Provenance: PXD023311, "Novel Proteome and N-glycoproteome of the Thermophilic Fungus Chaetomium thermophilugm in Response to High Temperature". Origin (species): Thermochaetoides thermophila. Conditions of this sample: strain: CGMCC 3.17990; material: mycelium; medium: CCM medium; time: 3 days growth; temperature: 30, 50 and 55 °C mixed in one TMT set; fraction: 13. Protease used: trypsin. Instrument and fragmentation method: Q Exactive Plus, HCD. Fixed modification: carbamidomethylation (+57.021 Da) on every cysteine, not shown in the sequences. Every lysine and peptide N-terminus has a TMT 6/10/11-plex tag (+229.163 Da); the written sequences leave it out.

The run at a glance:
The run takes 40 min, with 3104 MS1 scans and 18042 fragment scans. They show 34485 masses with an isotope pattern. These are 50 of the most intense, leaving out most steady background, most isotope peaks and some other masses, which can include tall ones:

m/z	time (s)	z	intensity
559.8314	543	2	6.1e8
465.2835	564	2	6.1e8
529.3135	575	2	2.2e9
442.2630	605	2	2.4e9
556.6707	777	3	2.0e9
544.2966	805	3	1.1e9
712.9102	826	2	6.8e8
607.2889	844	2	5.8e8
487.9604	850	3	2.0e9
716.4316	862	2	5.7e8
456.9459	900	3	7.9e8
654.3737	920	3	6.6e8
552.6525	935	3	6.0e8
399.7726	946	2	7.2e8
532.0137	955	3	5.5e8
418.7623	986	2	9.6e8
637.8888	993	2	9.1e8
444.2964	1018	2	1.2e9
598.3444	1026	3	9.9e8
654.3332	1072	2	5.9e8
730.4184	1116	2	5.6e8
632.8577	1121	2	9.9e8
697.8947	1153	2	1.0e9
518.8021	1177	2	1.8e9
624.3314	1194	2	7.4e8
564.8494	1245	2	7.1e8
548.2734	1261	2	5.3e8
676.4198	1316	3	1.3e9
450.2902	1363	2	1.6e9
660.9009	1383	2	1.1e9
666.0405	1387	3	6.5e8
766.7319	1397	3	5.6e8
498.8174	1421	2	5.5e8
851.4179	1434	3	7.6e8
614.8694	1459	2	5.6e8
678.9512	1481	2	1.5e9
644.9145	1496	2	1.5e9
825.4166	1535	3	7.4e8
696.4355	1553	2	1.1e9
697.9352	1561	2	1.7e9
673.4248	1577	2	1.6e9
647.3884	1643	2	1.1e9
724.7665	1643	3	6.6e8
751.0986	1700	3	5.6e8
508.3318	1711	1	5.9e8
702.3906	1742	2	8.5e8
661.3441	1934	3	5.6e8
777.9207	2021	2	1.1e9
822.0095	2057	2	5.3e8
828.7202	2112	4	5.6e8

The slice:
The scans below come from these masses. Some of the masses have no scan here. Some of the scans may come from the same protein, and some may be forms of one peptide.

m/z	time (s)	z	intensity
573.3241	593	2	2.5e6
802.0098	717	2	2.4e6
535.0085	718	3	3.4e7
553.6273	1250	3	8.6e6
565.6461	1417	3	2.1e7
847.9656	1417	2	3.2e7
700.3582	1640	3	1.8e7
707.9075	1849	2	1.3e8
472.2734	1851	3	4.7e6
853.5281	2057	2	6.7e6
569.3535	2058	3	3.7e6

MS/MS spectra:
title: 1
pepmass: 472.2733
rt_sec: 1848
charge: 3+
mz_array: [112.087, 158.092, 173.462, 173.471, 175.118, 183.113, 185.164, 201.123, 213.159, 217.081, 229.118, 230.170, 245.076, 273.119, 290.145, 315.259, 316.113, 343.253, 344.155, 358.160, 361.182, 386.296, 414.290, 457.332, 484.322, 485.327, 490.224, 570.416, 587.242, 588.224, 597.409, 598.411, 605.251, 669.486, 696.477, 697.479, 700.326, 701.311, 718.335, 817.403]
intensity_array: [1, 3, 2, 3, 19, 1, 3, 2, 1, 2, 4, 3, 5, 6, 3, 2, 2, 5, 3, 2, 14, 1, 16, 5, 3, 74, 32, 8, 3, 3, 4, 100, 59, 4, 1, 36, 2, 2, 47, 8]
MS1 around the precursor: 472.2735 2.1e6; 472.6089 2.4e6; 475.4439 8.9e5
Peaks accounted for: 175.12 = y1; 290.15 = y2; 361.18 = y3; 490.22 = y4; 605.25 = y5; 718.34 = y6; 817.40 = y7; 343.25 = b1; 414.29 = b2; 485.33 = b3; 598.41 = b4; 697.48 = b5; 158.09 = y1-NH3; 273.12 = y2-NH3; 344.16 = y3-NH3; 587.24 = y5-H2O; 588.22 = y5-NH3; 700.33 = y6-H2O; 701.31 = y6-NH3; 315.26 = a1; 386.30 = a2; 457.33 = a3; 570.42 = a4; 669.49 = a5; 185.16 = int(LV-CO); 201.12 = int(LD-CO); 213.16 = int(LV); 217.08 = int(DE-CO); 229.12 = int(LD); 245.08 = int(DE); 316.11 = int(DEA); 358.16 = int(LDE); 112.09 = R-NH3 immonium; 230.17 = intact tag
Sequence: LAALVLDEADR
Probability: 99%
Alternatives: none
Source protein: ATP-dependent RNA helicase (CTHT_0033080, G0S5I5, Chaetomium thermophilum)

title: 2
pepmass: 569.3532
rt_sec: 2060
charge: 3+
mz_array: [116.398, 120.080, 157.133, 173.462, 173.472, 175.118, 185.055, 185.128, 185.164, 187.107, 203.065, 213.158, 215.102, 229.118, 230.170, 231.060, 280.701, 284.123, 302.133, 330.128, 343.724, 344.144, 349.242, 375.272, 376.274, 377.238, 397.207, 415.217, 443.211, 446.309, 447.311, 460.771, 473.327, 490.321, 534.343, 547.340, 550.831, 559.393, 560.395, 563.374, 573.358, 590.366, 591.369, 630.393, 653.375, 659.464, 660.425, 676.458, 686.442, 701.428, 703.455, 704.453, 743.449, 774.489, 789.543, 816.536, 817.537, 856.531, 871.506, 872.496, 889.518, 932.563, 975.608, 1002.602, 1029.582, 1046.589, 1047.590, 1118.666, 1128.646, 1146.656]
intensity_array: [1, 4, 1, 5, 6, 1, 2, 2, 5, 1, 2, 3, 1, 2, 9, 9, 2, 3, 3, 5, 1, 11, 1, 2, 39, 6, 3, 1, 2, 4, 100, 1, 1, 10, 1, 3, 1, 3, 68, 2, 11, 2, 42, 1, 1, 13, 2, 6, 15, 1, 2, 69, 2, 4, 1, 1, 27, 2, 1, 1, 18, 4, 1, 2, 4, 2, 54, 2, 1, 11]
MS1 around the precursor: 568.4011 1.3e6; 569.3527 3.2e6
Peaks accounted for: 376.27 = y1; 447.31 = y2; 560.40 = y3; 280.70 = y3++; 659.46 = y4; 774.49 = y5; 889.52 = y6; 1002.60 = y7; 377.24 = b1; 490.32 = b2; 591.37 = b3; 704.45 = b4; 817.54 = b5; 932.56 = b6; 1047.59 = b7; 1146.66 = b8; 871.51 = y6-H2O; 872.50 = y6-NH3; 573.36 = b3-H2O; 686.44 = b4-H2O; 1029.58 = b7-H2O; 1128.65 = b8-H2O; 349.24 = a1; 563.37 = a3; 676.46 = a4; 789.54 = a5; 1118.67 = a8; 157.13 = int(LA-CO); 185.13 = int(LA); 185.16 = int(VL-CO); 187.11 = int(DV-CO); 203.07 = int(N(+0.98)D-CO); 213.16 = int(VL); 215.10 = int(DV); 229.12 = int(LN(+0.98)); 231.06 = int(N(+0.98)D); 330.13 = int(N(+0.98)DV); 344.14 = int(LN(+0.98)D); 443.21 = int(LN(+0.98)DV); 120.08 = F immonium; 230.17 = intact tag
Sequence: FLTILN(+0.98)DVLAK
Probability: 99%
Alternatives: none
Source protein: Uncharacterized protein (CTHT_0051150, G0SDB2, Chaetomium thermophilum)

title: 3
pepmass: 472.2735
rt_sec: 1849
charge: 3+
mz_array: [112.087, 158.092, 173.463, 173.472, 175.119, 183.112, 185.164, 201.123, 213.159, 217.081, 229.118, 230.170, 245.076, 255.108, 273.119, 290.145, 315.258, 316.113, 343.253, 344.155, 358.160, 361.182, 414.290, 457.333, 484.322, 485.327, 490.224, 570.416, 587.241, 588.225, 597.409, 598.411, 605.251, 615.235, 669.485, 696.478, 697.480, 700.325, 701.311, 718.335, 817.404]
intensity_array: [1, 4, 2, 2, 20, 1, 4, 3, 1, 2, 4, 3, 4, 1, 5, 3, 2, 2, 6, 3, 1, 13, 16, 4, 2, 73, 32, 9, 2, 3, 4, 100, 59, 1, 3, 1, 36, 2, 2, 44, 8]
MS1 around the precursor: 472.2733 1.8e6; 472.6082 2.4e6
The same precursor as scan 1 and at about the same time. The peaks in common include that scan's b5, y1, y2, y3, y4, y5, y6 and y7.
Peaks accounted for: 175.12 = y1; 290.15 = y2; 361.18 = y3; 490.22 = y4; 605.25 = y5; 718.34 = y6; 817.40 = y7; 343.25 = b1; 414.29 = b2; 485.33 = b3; 598.41 = b4; 697.48 = b5; 158.09 = y1-NH3; 273.12 = y2-NH3; 344.16 = y3-NH3; 587.24 = y5-H2O; 588.23 = y5-NH3; 700.33 = y6-H2O; 701.31 = y6-NH3; 315.26 = a1; 457.33 = a3; 570.42 = a4; 669.49 = a5; 185.16 = int(LV-CO); 201.12 = int(LD-CO); 213.16 = int(LV); 217.08 = int(DE-CO); 229.12 = int(LD); 245.08 = int(DE); 316.11 = int(DEA); 358.16 = int(LDE); 112.09 = R-NH3 immonium; 230.17 = intact tag
Sequence: LAALVLDEADR
Probability: 99%
Alternatives: none
Source protein: ATP-dependent RNA helicase (CTHT_0033080, G0S5I5, Chaetomium thermophilum)

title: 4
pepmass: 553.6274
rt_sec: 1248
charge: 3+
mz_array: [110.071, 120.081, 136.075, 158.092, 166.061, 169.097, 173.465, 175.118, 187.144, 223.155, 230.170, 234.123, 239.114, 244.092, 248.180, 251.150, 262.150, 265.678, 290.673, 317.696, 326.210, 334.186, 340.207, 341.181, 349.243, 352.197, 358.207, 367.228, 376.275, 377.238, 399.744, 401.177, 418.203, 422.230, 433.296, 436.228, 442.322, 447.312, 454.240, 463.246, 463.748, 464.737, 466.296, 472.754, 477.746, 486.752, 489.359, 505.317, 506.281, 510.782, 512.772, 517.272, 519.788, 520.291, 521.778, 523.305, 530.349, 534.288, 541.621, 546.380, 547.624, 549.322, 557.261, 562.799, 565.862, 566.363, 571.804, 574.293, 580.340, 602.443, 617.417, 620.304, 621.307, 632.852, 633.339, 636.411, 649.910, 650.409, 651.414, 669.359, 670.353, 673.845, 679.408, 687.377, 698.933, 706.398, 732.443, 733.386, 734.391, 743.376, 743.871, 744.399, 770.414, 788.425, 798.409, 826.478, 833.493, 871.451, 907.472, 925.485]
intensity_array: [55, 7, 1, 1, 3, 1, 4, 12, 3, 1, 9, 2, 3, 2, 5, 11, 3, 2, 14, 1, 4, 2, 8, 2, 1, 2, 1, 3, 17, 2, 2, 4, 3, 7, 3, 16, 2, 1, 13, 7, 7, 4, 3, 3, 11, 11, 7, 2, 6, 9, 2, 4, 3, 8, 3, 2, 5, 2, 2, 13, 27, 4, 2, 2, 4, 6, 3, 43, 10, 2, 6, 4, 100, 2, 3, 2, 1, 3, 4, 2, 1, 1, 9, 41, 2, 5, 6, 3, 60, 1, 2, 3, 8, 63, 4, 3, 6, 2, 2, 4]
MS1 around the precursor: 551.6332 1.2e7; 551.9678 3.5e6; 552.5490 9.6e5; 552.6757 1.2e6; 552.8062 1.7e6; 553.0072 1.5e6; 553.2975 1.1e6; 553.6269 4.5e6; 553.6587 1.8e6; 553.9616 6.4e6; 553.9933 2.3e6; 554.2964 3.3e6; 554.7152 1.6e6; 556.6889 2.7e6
Peaks accounted for: 175.12 = y1; 418.20 = y3; 517.27 = y4; 574.29 = y5; 687.38 = y6; 788.43 = y7; 925.49 = y8; 463.25 = y8++; 519.79 = y9++; 377.24 = b1; 506.28 = b2; 621.31 = b3; 734.39 = b4; 871.45 = b5; 436.23 = b5++; 486.75 = b6++; 571.80 = b8++; 158.09 = y1-NH3; 401.18 = y3-NH3; 557.26 = y5-NH3; 670.35 = y6-NH3; 770.41 = y7-H2O; 907.47 = y8-H2O; 454.24 = y8-H2O++; 510.78 = y9-H2O++; 477.75 = b6-H2O++; 534.29 = b7-H2O++; 562.80 = b8-H2O++; 349.24 = a1; 706.40 = a4; 547.62 = parent-H2O+++; 223.16 = int(LH-CO); 239.11 = int(HT); 244.09 = int(NE); 251.15 = int(LH); 334.19 = int(LHT-H2O); 352.20 = int(LHT); 110.07 = H immonium; 120.08 = F immonium; 230.17 = intact tag; 463.75 = y8++ M+1
Sequence: FEDLHTLGVNER
Probability: 99%
Alternatives: none
Source protein: ATP-dependent RNA helicase (CTHT_0033080, G0S5I5, Chaetomium thermophilum)

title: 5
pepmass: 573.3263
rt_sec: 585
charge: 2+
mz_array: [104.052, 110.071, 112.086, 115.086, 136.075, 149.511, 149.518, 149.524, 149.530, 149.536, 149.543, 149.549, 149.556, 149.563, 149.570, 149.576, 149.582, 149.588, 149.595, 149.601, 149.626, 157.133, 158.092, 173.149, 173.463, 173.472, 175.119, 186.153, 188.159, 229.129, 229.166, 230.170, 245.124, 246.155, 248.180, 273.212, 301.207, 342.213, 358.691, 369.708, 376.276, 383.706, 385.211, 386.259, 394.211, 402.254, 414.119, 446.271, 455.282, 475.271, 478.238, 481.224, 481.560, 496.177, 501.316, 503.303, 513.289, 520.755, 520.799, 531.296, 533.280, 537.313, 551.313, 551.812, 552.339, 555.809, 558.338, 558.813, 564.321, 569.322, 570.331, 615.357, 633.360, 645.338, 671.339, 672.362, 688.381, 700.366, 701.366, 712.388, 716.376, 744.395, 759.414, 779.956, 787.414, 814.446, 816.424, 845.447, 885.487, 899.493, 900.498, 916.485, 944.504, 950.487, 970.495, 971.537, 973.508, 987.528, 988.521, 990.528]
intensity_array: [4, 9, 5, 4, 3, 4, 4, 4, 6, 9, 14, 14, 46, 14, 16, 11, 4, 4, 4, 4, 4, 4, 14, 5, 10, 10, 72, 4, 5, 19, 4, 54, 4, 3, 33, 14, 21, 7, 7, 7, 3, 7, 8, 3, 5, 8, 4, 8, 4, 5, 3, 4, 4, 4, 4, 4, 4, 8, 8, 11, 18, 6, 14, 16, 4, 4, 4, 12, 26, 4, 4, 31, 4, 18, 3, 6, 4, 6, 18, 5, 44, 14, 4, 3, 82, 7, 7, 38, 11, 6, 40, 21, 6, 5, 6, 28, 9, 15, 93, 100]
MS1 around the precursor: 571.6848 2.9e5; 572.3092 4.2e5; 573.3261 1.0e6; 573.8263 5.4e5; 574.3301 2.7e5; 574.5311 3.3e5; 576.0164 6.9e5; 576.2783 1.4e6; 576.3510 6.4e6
Peaks accounted for: 175.12 = y1; 246.16 = y2; 501.32 = y5; 558.34 = y6; 615.36 = y7; 744.40 = y8; 845.45 = y9; 301.21 = b1; 402.25 = b2; 531.30 = b3; 645.34 = b5; 716.38 = b6; 787.41 = b7; 900.50 = b8; 971.54 = b9; 158.09 = y1-NH3; 229.13 = y2-NH3; 342.21 = y3-NH3; 513.29 = b3-H2O; 273.21 = a1; 503.30 = a3; 688.38 = a6; 759.41 = a7; 564.32 = parent-H2O++; 112.09 = R-NH3 immonium; 230.17 = intact tag
Sequence: ATEGGAALAR
Probability: 99%
Alternatives: none
Source protein: Autophagy-related protein 17 (CTHT_0021470, G0S3J4, Chaetomium thermophilum)

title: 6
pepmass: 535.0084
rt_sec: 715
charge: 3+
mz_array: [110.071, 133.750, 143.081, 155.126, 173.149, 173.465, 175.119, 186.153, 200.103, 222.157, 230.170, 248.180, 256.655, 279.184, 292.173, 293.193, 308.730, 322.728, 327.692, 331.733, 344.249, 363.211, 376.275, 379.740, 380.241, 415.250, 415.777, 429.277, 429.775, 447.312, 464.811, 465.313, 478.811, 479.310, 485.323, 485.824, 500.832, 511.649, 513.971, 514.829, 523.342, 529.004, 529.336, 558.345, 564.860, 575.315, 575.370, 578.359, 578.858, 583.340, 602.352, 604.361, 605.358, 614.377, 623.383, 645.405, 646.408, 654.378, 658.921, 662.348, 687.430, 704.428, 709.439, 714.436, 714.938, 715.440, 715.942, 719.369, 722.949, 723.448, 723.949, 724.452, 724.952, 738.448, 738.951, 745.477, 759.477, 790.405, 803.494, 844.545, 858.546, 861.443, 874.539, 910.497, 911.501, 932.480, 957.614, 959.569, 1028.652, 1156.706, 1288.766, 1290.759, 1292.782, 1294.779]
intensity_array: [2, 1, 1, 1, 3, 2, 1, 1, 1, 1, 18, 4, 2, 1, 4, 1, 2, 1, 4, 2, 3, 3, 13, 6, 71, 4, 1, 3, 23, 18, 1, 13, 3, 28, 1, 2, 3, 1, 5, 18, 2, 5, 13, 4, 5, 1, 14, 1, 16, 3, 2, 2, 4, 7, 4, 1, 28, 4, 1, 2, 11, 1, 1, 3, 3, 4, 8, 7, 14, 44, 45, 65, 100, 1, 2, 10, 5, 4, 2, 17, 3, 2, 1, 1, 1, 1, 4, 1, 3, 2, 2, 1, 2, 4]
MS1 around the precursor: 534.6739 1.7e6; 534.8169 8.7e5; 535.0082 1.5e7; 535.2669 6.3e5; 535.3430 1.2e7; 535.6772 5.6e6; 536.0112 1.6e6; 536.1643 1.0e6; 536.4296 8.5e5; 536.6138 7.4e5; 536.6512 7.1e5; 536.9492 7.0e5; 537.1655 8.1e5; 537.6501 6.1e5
Peaks accounted for: 376.28 = y1; 447.31 = y2; 575.37 = y3; 646.41 = y4; 745.48 = y5; 844.55 = y6; 959.57 = y7; 658.92 = y8++; 322.73 = b2++; 759.48 = b3; 380.24 = b3++; 858.55 = b4; 429.78 = b4++; 957.61 = b5; 479.31 = b5++; 1028.65 = b6; 514.83 = b6++; 1156.71 = b7; 578.86 = b7++; 614.38 = b8++; 558.35 = y3-NH3; 529.00 = parent-H2O+++; 529.34 = parent-NH3+++; 230.17 = intact tag
Sequence: GKDVVAQAK
Probability: 99%
Alternatives: none
Source protein: ATP-dependent RNA helicase (CTHT_0033080, G0S5I5, Chaetomium thermophilum)

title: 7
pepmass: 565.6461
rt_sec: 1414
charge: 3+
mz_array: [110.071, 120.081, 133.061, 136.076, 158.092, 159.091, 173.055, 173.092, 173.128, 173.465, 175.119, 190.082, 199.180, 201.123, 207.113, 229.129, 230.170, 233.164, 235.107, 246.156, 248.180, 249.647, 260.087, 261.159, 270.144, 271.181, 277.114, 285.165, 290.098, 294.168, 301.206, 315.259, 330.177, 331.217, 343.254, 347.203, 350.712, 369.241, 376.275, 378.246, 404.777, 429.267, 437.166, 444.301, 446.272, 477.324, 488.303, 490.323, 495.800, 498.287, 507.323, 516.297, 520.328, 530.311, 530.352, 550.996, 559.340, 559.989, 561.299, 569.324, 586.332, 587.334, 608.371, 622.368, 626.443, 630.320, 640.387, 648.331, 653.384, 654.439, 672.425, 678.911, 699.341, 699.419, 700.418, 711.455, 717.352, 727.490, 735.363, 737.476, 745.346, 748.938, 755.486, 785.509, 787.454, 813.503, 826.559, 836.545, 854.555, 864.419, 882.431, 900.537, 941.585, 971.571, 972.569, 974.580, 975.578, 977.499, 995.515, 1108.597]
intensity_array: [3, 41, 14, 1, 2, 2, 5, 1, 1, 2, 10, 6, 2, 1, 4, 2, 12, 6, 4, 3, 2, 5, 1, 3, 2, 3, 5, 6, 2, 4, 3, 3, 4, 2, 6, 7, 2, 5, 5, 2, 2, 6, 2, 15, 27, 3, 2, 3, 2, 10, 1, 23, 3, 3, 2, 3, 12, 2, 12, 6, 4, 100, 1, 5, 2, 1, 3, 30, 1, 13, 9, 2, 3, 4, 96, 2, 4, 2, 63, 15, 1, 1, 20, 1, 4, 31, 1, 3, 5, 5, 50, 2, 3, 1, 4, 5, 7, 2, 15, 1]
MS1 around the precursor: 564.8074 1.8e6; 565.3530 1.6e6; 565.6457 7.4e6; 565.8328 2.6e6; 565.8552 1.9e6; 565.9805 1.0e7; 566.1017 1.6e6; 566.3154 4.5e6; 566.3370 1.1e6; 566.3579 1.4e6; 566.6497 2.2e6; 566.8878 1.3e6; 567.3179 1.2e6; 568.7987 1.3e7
Peaks accounted for: 175.12 = y1; 246.16 = y2; 347.20 = y3; 446.27 = y4; 561.30 = y5; 648.33 = y6; 735.36 = y7; 882.43 = y8; 995.52 = y9; 1108.60 = y10; 301.21 = b1; 429.27 = b2; 516.30 = b3; 587.33 = b4; 700.42 = b5; 813.50 = b6; 158.09 = y1-NH3; 229.13 = y2-NH3; 330.18 = y3-NH3; 630.32 = y6-H2O; 717.35 = y7-H2O; 864.42 = y8-H2O; 977.50 = y9-H2O; 498.29 = b3-H2O; 569.32 = b4-H2O; 488.30 = a3; 559.34 = a4; 672.43 = a5; 785.51 = a6; 173.09 = int(TA); 173.13 = int(VT-CO); 201.12 = int(VT); 207.11 = int(FS-CO); 233.16 = int(LF-CO); 235.11 = int(FS); 261.16 = int(LF); 290.10 = int(SSD); 437.17 = int(FSSD); 120.08 = F immonium; 230.17 = intact tag
Sequence: AQSAILFSSDVTAR
Probability: 99%
Alternatives: none
Source protein: ATP-dependent RNA helicase (CTHT_0033080, G0S5I5, Chaetomium thermophilum)

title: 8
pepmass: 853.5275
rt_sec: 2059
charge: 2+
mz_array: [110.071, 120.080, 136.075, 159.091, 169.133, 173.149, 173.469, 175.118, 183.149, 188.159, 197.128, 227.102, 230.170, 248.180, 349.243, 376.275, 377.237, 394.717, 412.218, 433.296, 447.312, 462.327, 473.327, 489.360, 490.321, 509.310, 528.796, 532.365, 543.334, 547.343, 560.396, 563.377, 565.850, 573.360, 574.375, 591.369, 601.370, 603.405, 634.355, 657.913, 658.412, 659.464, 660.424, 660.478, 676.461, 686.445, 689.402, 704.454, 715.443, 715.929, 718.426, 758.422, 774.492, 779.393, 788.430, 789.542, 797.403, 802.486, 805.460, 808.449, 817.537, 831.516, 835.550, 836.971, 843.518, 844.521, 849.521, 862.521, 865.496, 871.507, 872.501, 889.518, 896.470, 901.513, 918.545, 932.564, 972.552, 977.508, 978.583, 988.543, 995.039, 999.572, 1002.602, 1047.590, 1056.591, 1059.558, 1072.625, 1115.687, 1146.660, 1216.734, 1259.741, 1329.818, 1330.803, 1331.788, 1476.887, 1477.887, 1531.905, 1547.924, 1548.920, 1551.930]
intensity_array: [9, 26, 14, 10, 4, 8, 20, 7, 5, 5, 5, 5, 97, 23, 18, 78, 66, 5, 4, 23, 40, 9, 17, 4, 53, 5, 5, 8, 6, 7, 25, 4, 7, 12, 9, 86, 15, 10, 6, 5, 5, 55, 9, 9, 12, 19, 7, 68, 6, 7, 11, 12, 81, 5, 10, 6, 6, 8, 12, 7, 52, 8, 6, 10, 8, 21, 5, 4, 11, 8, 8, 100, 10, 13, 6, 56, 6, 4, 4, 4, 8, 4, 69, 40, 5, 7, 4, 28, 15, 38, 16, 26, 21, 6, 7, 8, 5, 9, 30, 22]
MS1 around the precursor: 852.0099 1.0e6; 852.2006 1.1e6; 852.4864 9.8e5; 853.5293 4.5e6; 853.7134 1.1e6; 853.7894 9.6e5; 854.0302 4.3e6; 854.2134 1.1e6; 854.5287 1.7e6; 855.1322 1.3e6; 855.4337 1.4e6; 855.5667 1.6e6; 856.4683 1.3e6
The same neutral mass as scan 2, at another charge and at about the same time. The peaks in common include scan 2's b8, y1, y2, y3, y4, y5, y6 and y7.
Peaks accounted for: 376.28 = y1; 447.31 = y2; 560.40 = y3; 659.46 = y4; 774.49 = y5; 889.52 = y6; 1002.60 = y7; 1115.69 = y8; 1216.73 = y9; 1329.82 = y10; 377.24 = b1; 490.32 = b2; 591.37 = b3; 704.45 = b4; 817.54 = b5; 932.56 = b6; 1047.59 = b7; 1146.66 = b8; 1259.74 = b9; 871.51 = y6-H2O; 573.36 = b3-H2O; 686.45 = b4-H2O; 349.24 = a1; 462.33 = a2; 563.38 = a3; 676.46 = a4; 789.54 = a5; 844.52 = parent-H2O++; 120.08 = F immonium; 230.17 = intact tag
Sequence: FLTILN(+0.98)DVLAK
Probability: 99%
Alternatives: none
Source protein: Uncharacterized protein (CTHT_0051150, G0SDB2, Chaetomium thermophilum)

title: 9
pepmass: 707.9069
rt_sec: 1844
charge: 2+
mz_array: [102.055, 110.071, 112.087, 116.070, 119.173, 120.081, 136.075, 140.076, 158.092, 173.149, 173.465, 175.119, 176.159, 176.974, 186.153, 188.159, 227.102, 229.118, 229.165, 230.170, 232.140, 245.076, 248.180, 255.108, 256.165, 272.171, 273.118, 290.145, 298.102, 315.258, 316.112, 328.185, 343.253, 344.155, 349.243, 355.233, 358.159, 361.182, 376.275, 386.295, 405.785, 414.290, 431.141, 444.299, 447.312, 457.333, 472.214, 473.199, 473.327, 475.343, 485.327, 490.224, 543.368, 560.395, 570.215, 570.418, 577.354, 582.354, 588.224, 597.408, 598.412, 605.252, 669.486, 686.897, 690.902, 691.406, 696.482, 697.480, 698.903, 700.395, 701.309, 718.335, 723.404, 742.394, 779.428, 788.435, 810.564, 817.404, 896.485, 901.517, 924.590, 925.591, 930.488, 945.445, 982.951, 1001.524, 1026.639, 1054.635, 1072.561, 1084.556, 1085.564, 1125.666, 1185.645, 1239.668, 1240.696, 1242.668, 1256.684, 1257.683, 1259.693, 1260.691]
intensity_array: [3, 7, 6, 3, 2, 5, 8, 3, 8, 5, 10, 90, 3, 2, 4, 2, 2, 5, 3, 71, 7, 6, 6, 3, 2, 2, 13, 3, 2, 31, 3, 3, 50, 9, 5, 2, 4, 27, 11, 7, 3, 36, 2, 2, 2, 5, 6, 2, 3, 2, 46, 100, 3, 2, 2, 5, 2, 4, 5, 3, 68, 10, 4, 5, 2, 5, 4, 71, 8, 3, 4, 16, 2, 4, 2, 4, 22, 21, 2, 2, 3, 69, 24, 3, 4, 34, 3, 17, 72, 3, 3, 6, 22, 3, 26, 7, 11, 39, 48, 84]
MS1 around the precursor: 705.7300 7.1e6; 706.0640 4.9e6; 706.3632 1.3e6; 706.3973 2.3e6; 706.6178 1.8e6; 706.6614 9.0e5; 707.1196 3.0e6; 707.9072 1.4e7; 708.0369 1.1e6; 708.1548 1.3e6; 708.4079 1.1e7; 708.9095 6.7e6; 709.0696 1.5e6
The same neutral mass as scan 3, in a different charge state and at about the same time. The peaks in common include that scan's b5, y1, y2, y3, y4, y5, y6 and y7.
Peaks accounted for: 175.12 = y1; 290.15 = y2; 361.18 = y3; 490.22 = y4; 605.25 = y5; 718.34 = y6; 817.40 = y7; 930.49 = y8; 1001.52 = y9; 1072.56 = y10; 343.25 = b1; 414.29 = b2; 485.33 = b3; 598.41 = b4; 697.48 = b5; 810.56 = b6; 925.59 = b7; 1054.64 = b8; 1125.67 = b9; 1240.70 = b10; 158.09 = y1-NH3; 273.12 = y2-NH3; 344.16 = y3-NH3; 472.21 = y4-H2O; 473.20 = y4-NH3; 588.22 = y5-NH3; 701.31 = y6-NH3; 315.26 = a1; 386.30 = a2; 457.33 = a3; 570.42 = a4; 669.49 = a5; 1026.64 = a8; 698.90 = parent-H2O++; 229.12 = int(LD); 245.08 = int(DE); 256.17 = int(AAL); 298.10 = int(DEA-H2O); 316.11 = int(DEA); 328.19 = int(VLD); 355.23 = int(AALV); 358.16 = int(LDE); 431.14 = int(DEAD); 102.06 = E immonium; 112.09 = R-NH3 immonium; 230.17 = intact tag
Sequence: LAALVLDEADR
Probability: 99%
Alternatives: none
Source protein: ATP-dependent RNA helicase (CTHT_0033080, G0S5I5, Chaetomium thermophilum)

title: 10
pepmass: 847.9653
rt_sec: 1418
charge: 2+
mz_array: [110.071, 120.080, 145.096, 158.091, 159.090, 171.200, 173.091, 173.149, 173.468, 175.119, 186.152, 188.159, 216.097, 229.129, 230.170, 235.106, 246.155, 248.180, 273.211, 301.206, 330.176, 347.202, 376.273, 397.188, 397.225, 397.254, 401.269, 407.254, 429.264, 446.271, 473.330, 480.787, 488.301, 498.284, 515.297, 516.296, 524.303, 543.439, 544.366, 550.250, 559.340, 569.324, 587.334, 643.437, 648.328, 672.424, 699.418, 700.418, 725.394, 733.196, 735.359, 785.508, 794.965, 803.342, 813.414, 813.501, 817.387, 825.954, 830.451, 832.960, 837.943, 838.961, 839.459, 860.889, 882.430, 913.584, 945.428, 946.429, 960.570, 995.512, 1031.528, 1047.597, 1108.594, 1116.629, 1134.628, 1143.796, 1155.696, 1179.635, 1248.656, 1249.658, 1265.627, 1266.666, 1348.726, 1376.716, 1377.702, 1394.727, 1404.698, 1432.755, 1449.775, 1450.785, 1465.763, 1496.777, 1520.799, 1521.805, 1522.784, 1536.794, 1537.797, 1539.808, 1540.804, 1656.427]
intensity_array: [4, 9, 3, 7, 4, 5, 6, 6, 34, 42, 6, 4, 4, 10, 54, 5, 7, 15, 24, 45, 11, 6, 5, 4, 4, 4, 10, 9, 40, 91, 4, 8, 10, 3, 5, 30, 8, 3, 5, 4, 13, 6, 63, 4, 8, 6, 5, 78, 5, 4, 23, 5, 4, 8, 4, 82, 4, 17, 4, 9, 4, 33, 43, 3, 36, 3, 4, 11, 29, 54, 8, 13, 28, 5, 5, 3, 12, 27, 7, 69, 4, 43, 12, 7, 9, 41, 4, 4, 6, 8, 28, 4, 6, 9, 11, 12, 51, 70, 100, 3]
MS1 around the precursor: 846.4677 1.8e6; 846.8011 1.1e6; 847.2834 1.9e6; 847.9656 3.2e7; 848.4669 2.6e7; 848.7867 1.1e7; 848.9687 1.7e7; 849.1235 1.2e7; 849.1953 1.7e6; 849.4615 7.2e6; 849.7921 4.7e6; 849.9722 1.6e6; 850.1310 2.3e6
The same neutral mass as scan 7, in a different charge state and at about the same time. The peaks in common include that scan's y2, y3, y4, y6, y7, y8, y9 and y10.
Peaks accounted for: 175.12 = y1; 246.16 = y2; 347.20 = y3; 446.27 = y4; 648.33 = y6; 735.36 = y7; 882.43 = y8; 995.51 = y9; 1108.59 = y10; 1179.64 = y11; 1266.67 = y12; 1394.73 = y13; 301.21 = b1; 429.26 = b2; 516.30 = b3; 587.33 = b4; 700.42 = b5; 813.50 = b6; 960.57 = b7; 1047.60 = b8; 1134.63 = b9; 1249.66 = b10; 1348.73 = b11; 1449.78 = b12; 1520.80 = b13; 158.09 = y1-NH3; 229.13 = y2-NH3; 330.18 = y3-NH3; 1248.66 = y12-H2O; 1376.72 = y13-H2O; 1377.70 = y13-NH3; 498.28 = b3-H2O; 569.32 = b4-H2O; 1116.63 = b9-H2O; 1432.76 = b12-NH3; 273.21 = a1; 401.27 = a2; 488.30 = a3; 559.34 = a4; 672.42 = a5; 785.51 = a6; 838.96 = parent-H2O++; 839.46 = parent-NH3++; 145.10 = int(TA-CO); 173.09 = int(TA); 216.10 = int(QS); 235.11 = int(FS); 120.08 = F immonium; 230.17 = intact tag; 1450.79 = b12 M+1; 1521.81 = b13 M+1
Sequence: AQSAILFSSDVTAR
Probability: 99%
Alternatives: none
Source protein: ATP-dependent RNA helicase (CTHT_0033080, G0S5I5, Chaetomium thermophilum)

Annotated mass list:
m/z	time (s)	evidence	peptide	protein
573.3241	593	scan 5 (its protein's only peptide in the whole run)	ATEGGAALAR	Autophagy-related protein 17 (G0S3J4) (rests on one peptide)
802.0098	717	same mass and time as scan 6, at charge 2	GKDVVAQAK	ATP-dependent RNA helicase (G0S5I5)
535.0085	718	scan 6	GKDVVAQAK	ATP-dependent RNA helicase (G0S5I5)
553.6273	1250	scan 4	FEDLHTLGVNER	ATP-dependent RNA helicase (G0S5I5)
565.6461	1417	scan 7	AQSAILFSSDVTAR	ATP-dependent RNA helicase (G0S5I5)
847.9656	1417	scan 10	AQSAILFSSDVTAR	ATP-dependent RNA helicase (G0S5I5)
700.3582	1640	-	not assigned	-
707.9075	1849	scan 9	LAALVLDEADR	ATP-dependent RNA helicase (G0S5I5)
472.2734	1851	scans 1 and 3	LAALVLDEADR	ATP-dependent RNA helicase (G0S5I5)
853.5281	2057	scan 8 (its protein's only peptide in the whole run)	FLTILN(+0.98)DVLAK	Uncharacterized protein (G0SDB2) (rests on one peptide)
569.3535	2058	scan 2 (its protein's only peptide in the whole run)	FLTILN(+0.98)DVLAK	Uncharacterized protein (G0SDB2) (rests on one peptide)

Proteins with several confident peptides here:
- Scans 1, 3, 4, 6, 7, 9 and 10: 4 peptides of ATP-dependent RNA helicase (CTHT_0033080, G0S5I5, Chaetomium thermophilum). These scans cover residues 76-87, 115-123, 237-247 and 406-419 of its 632 residues.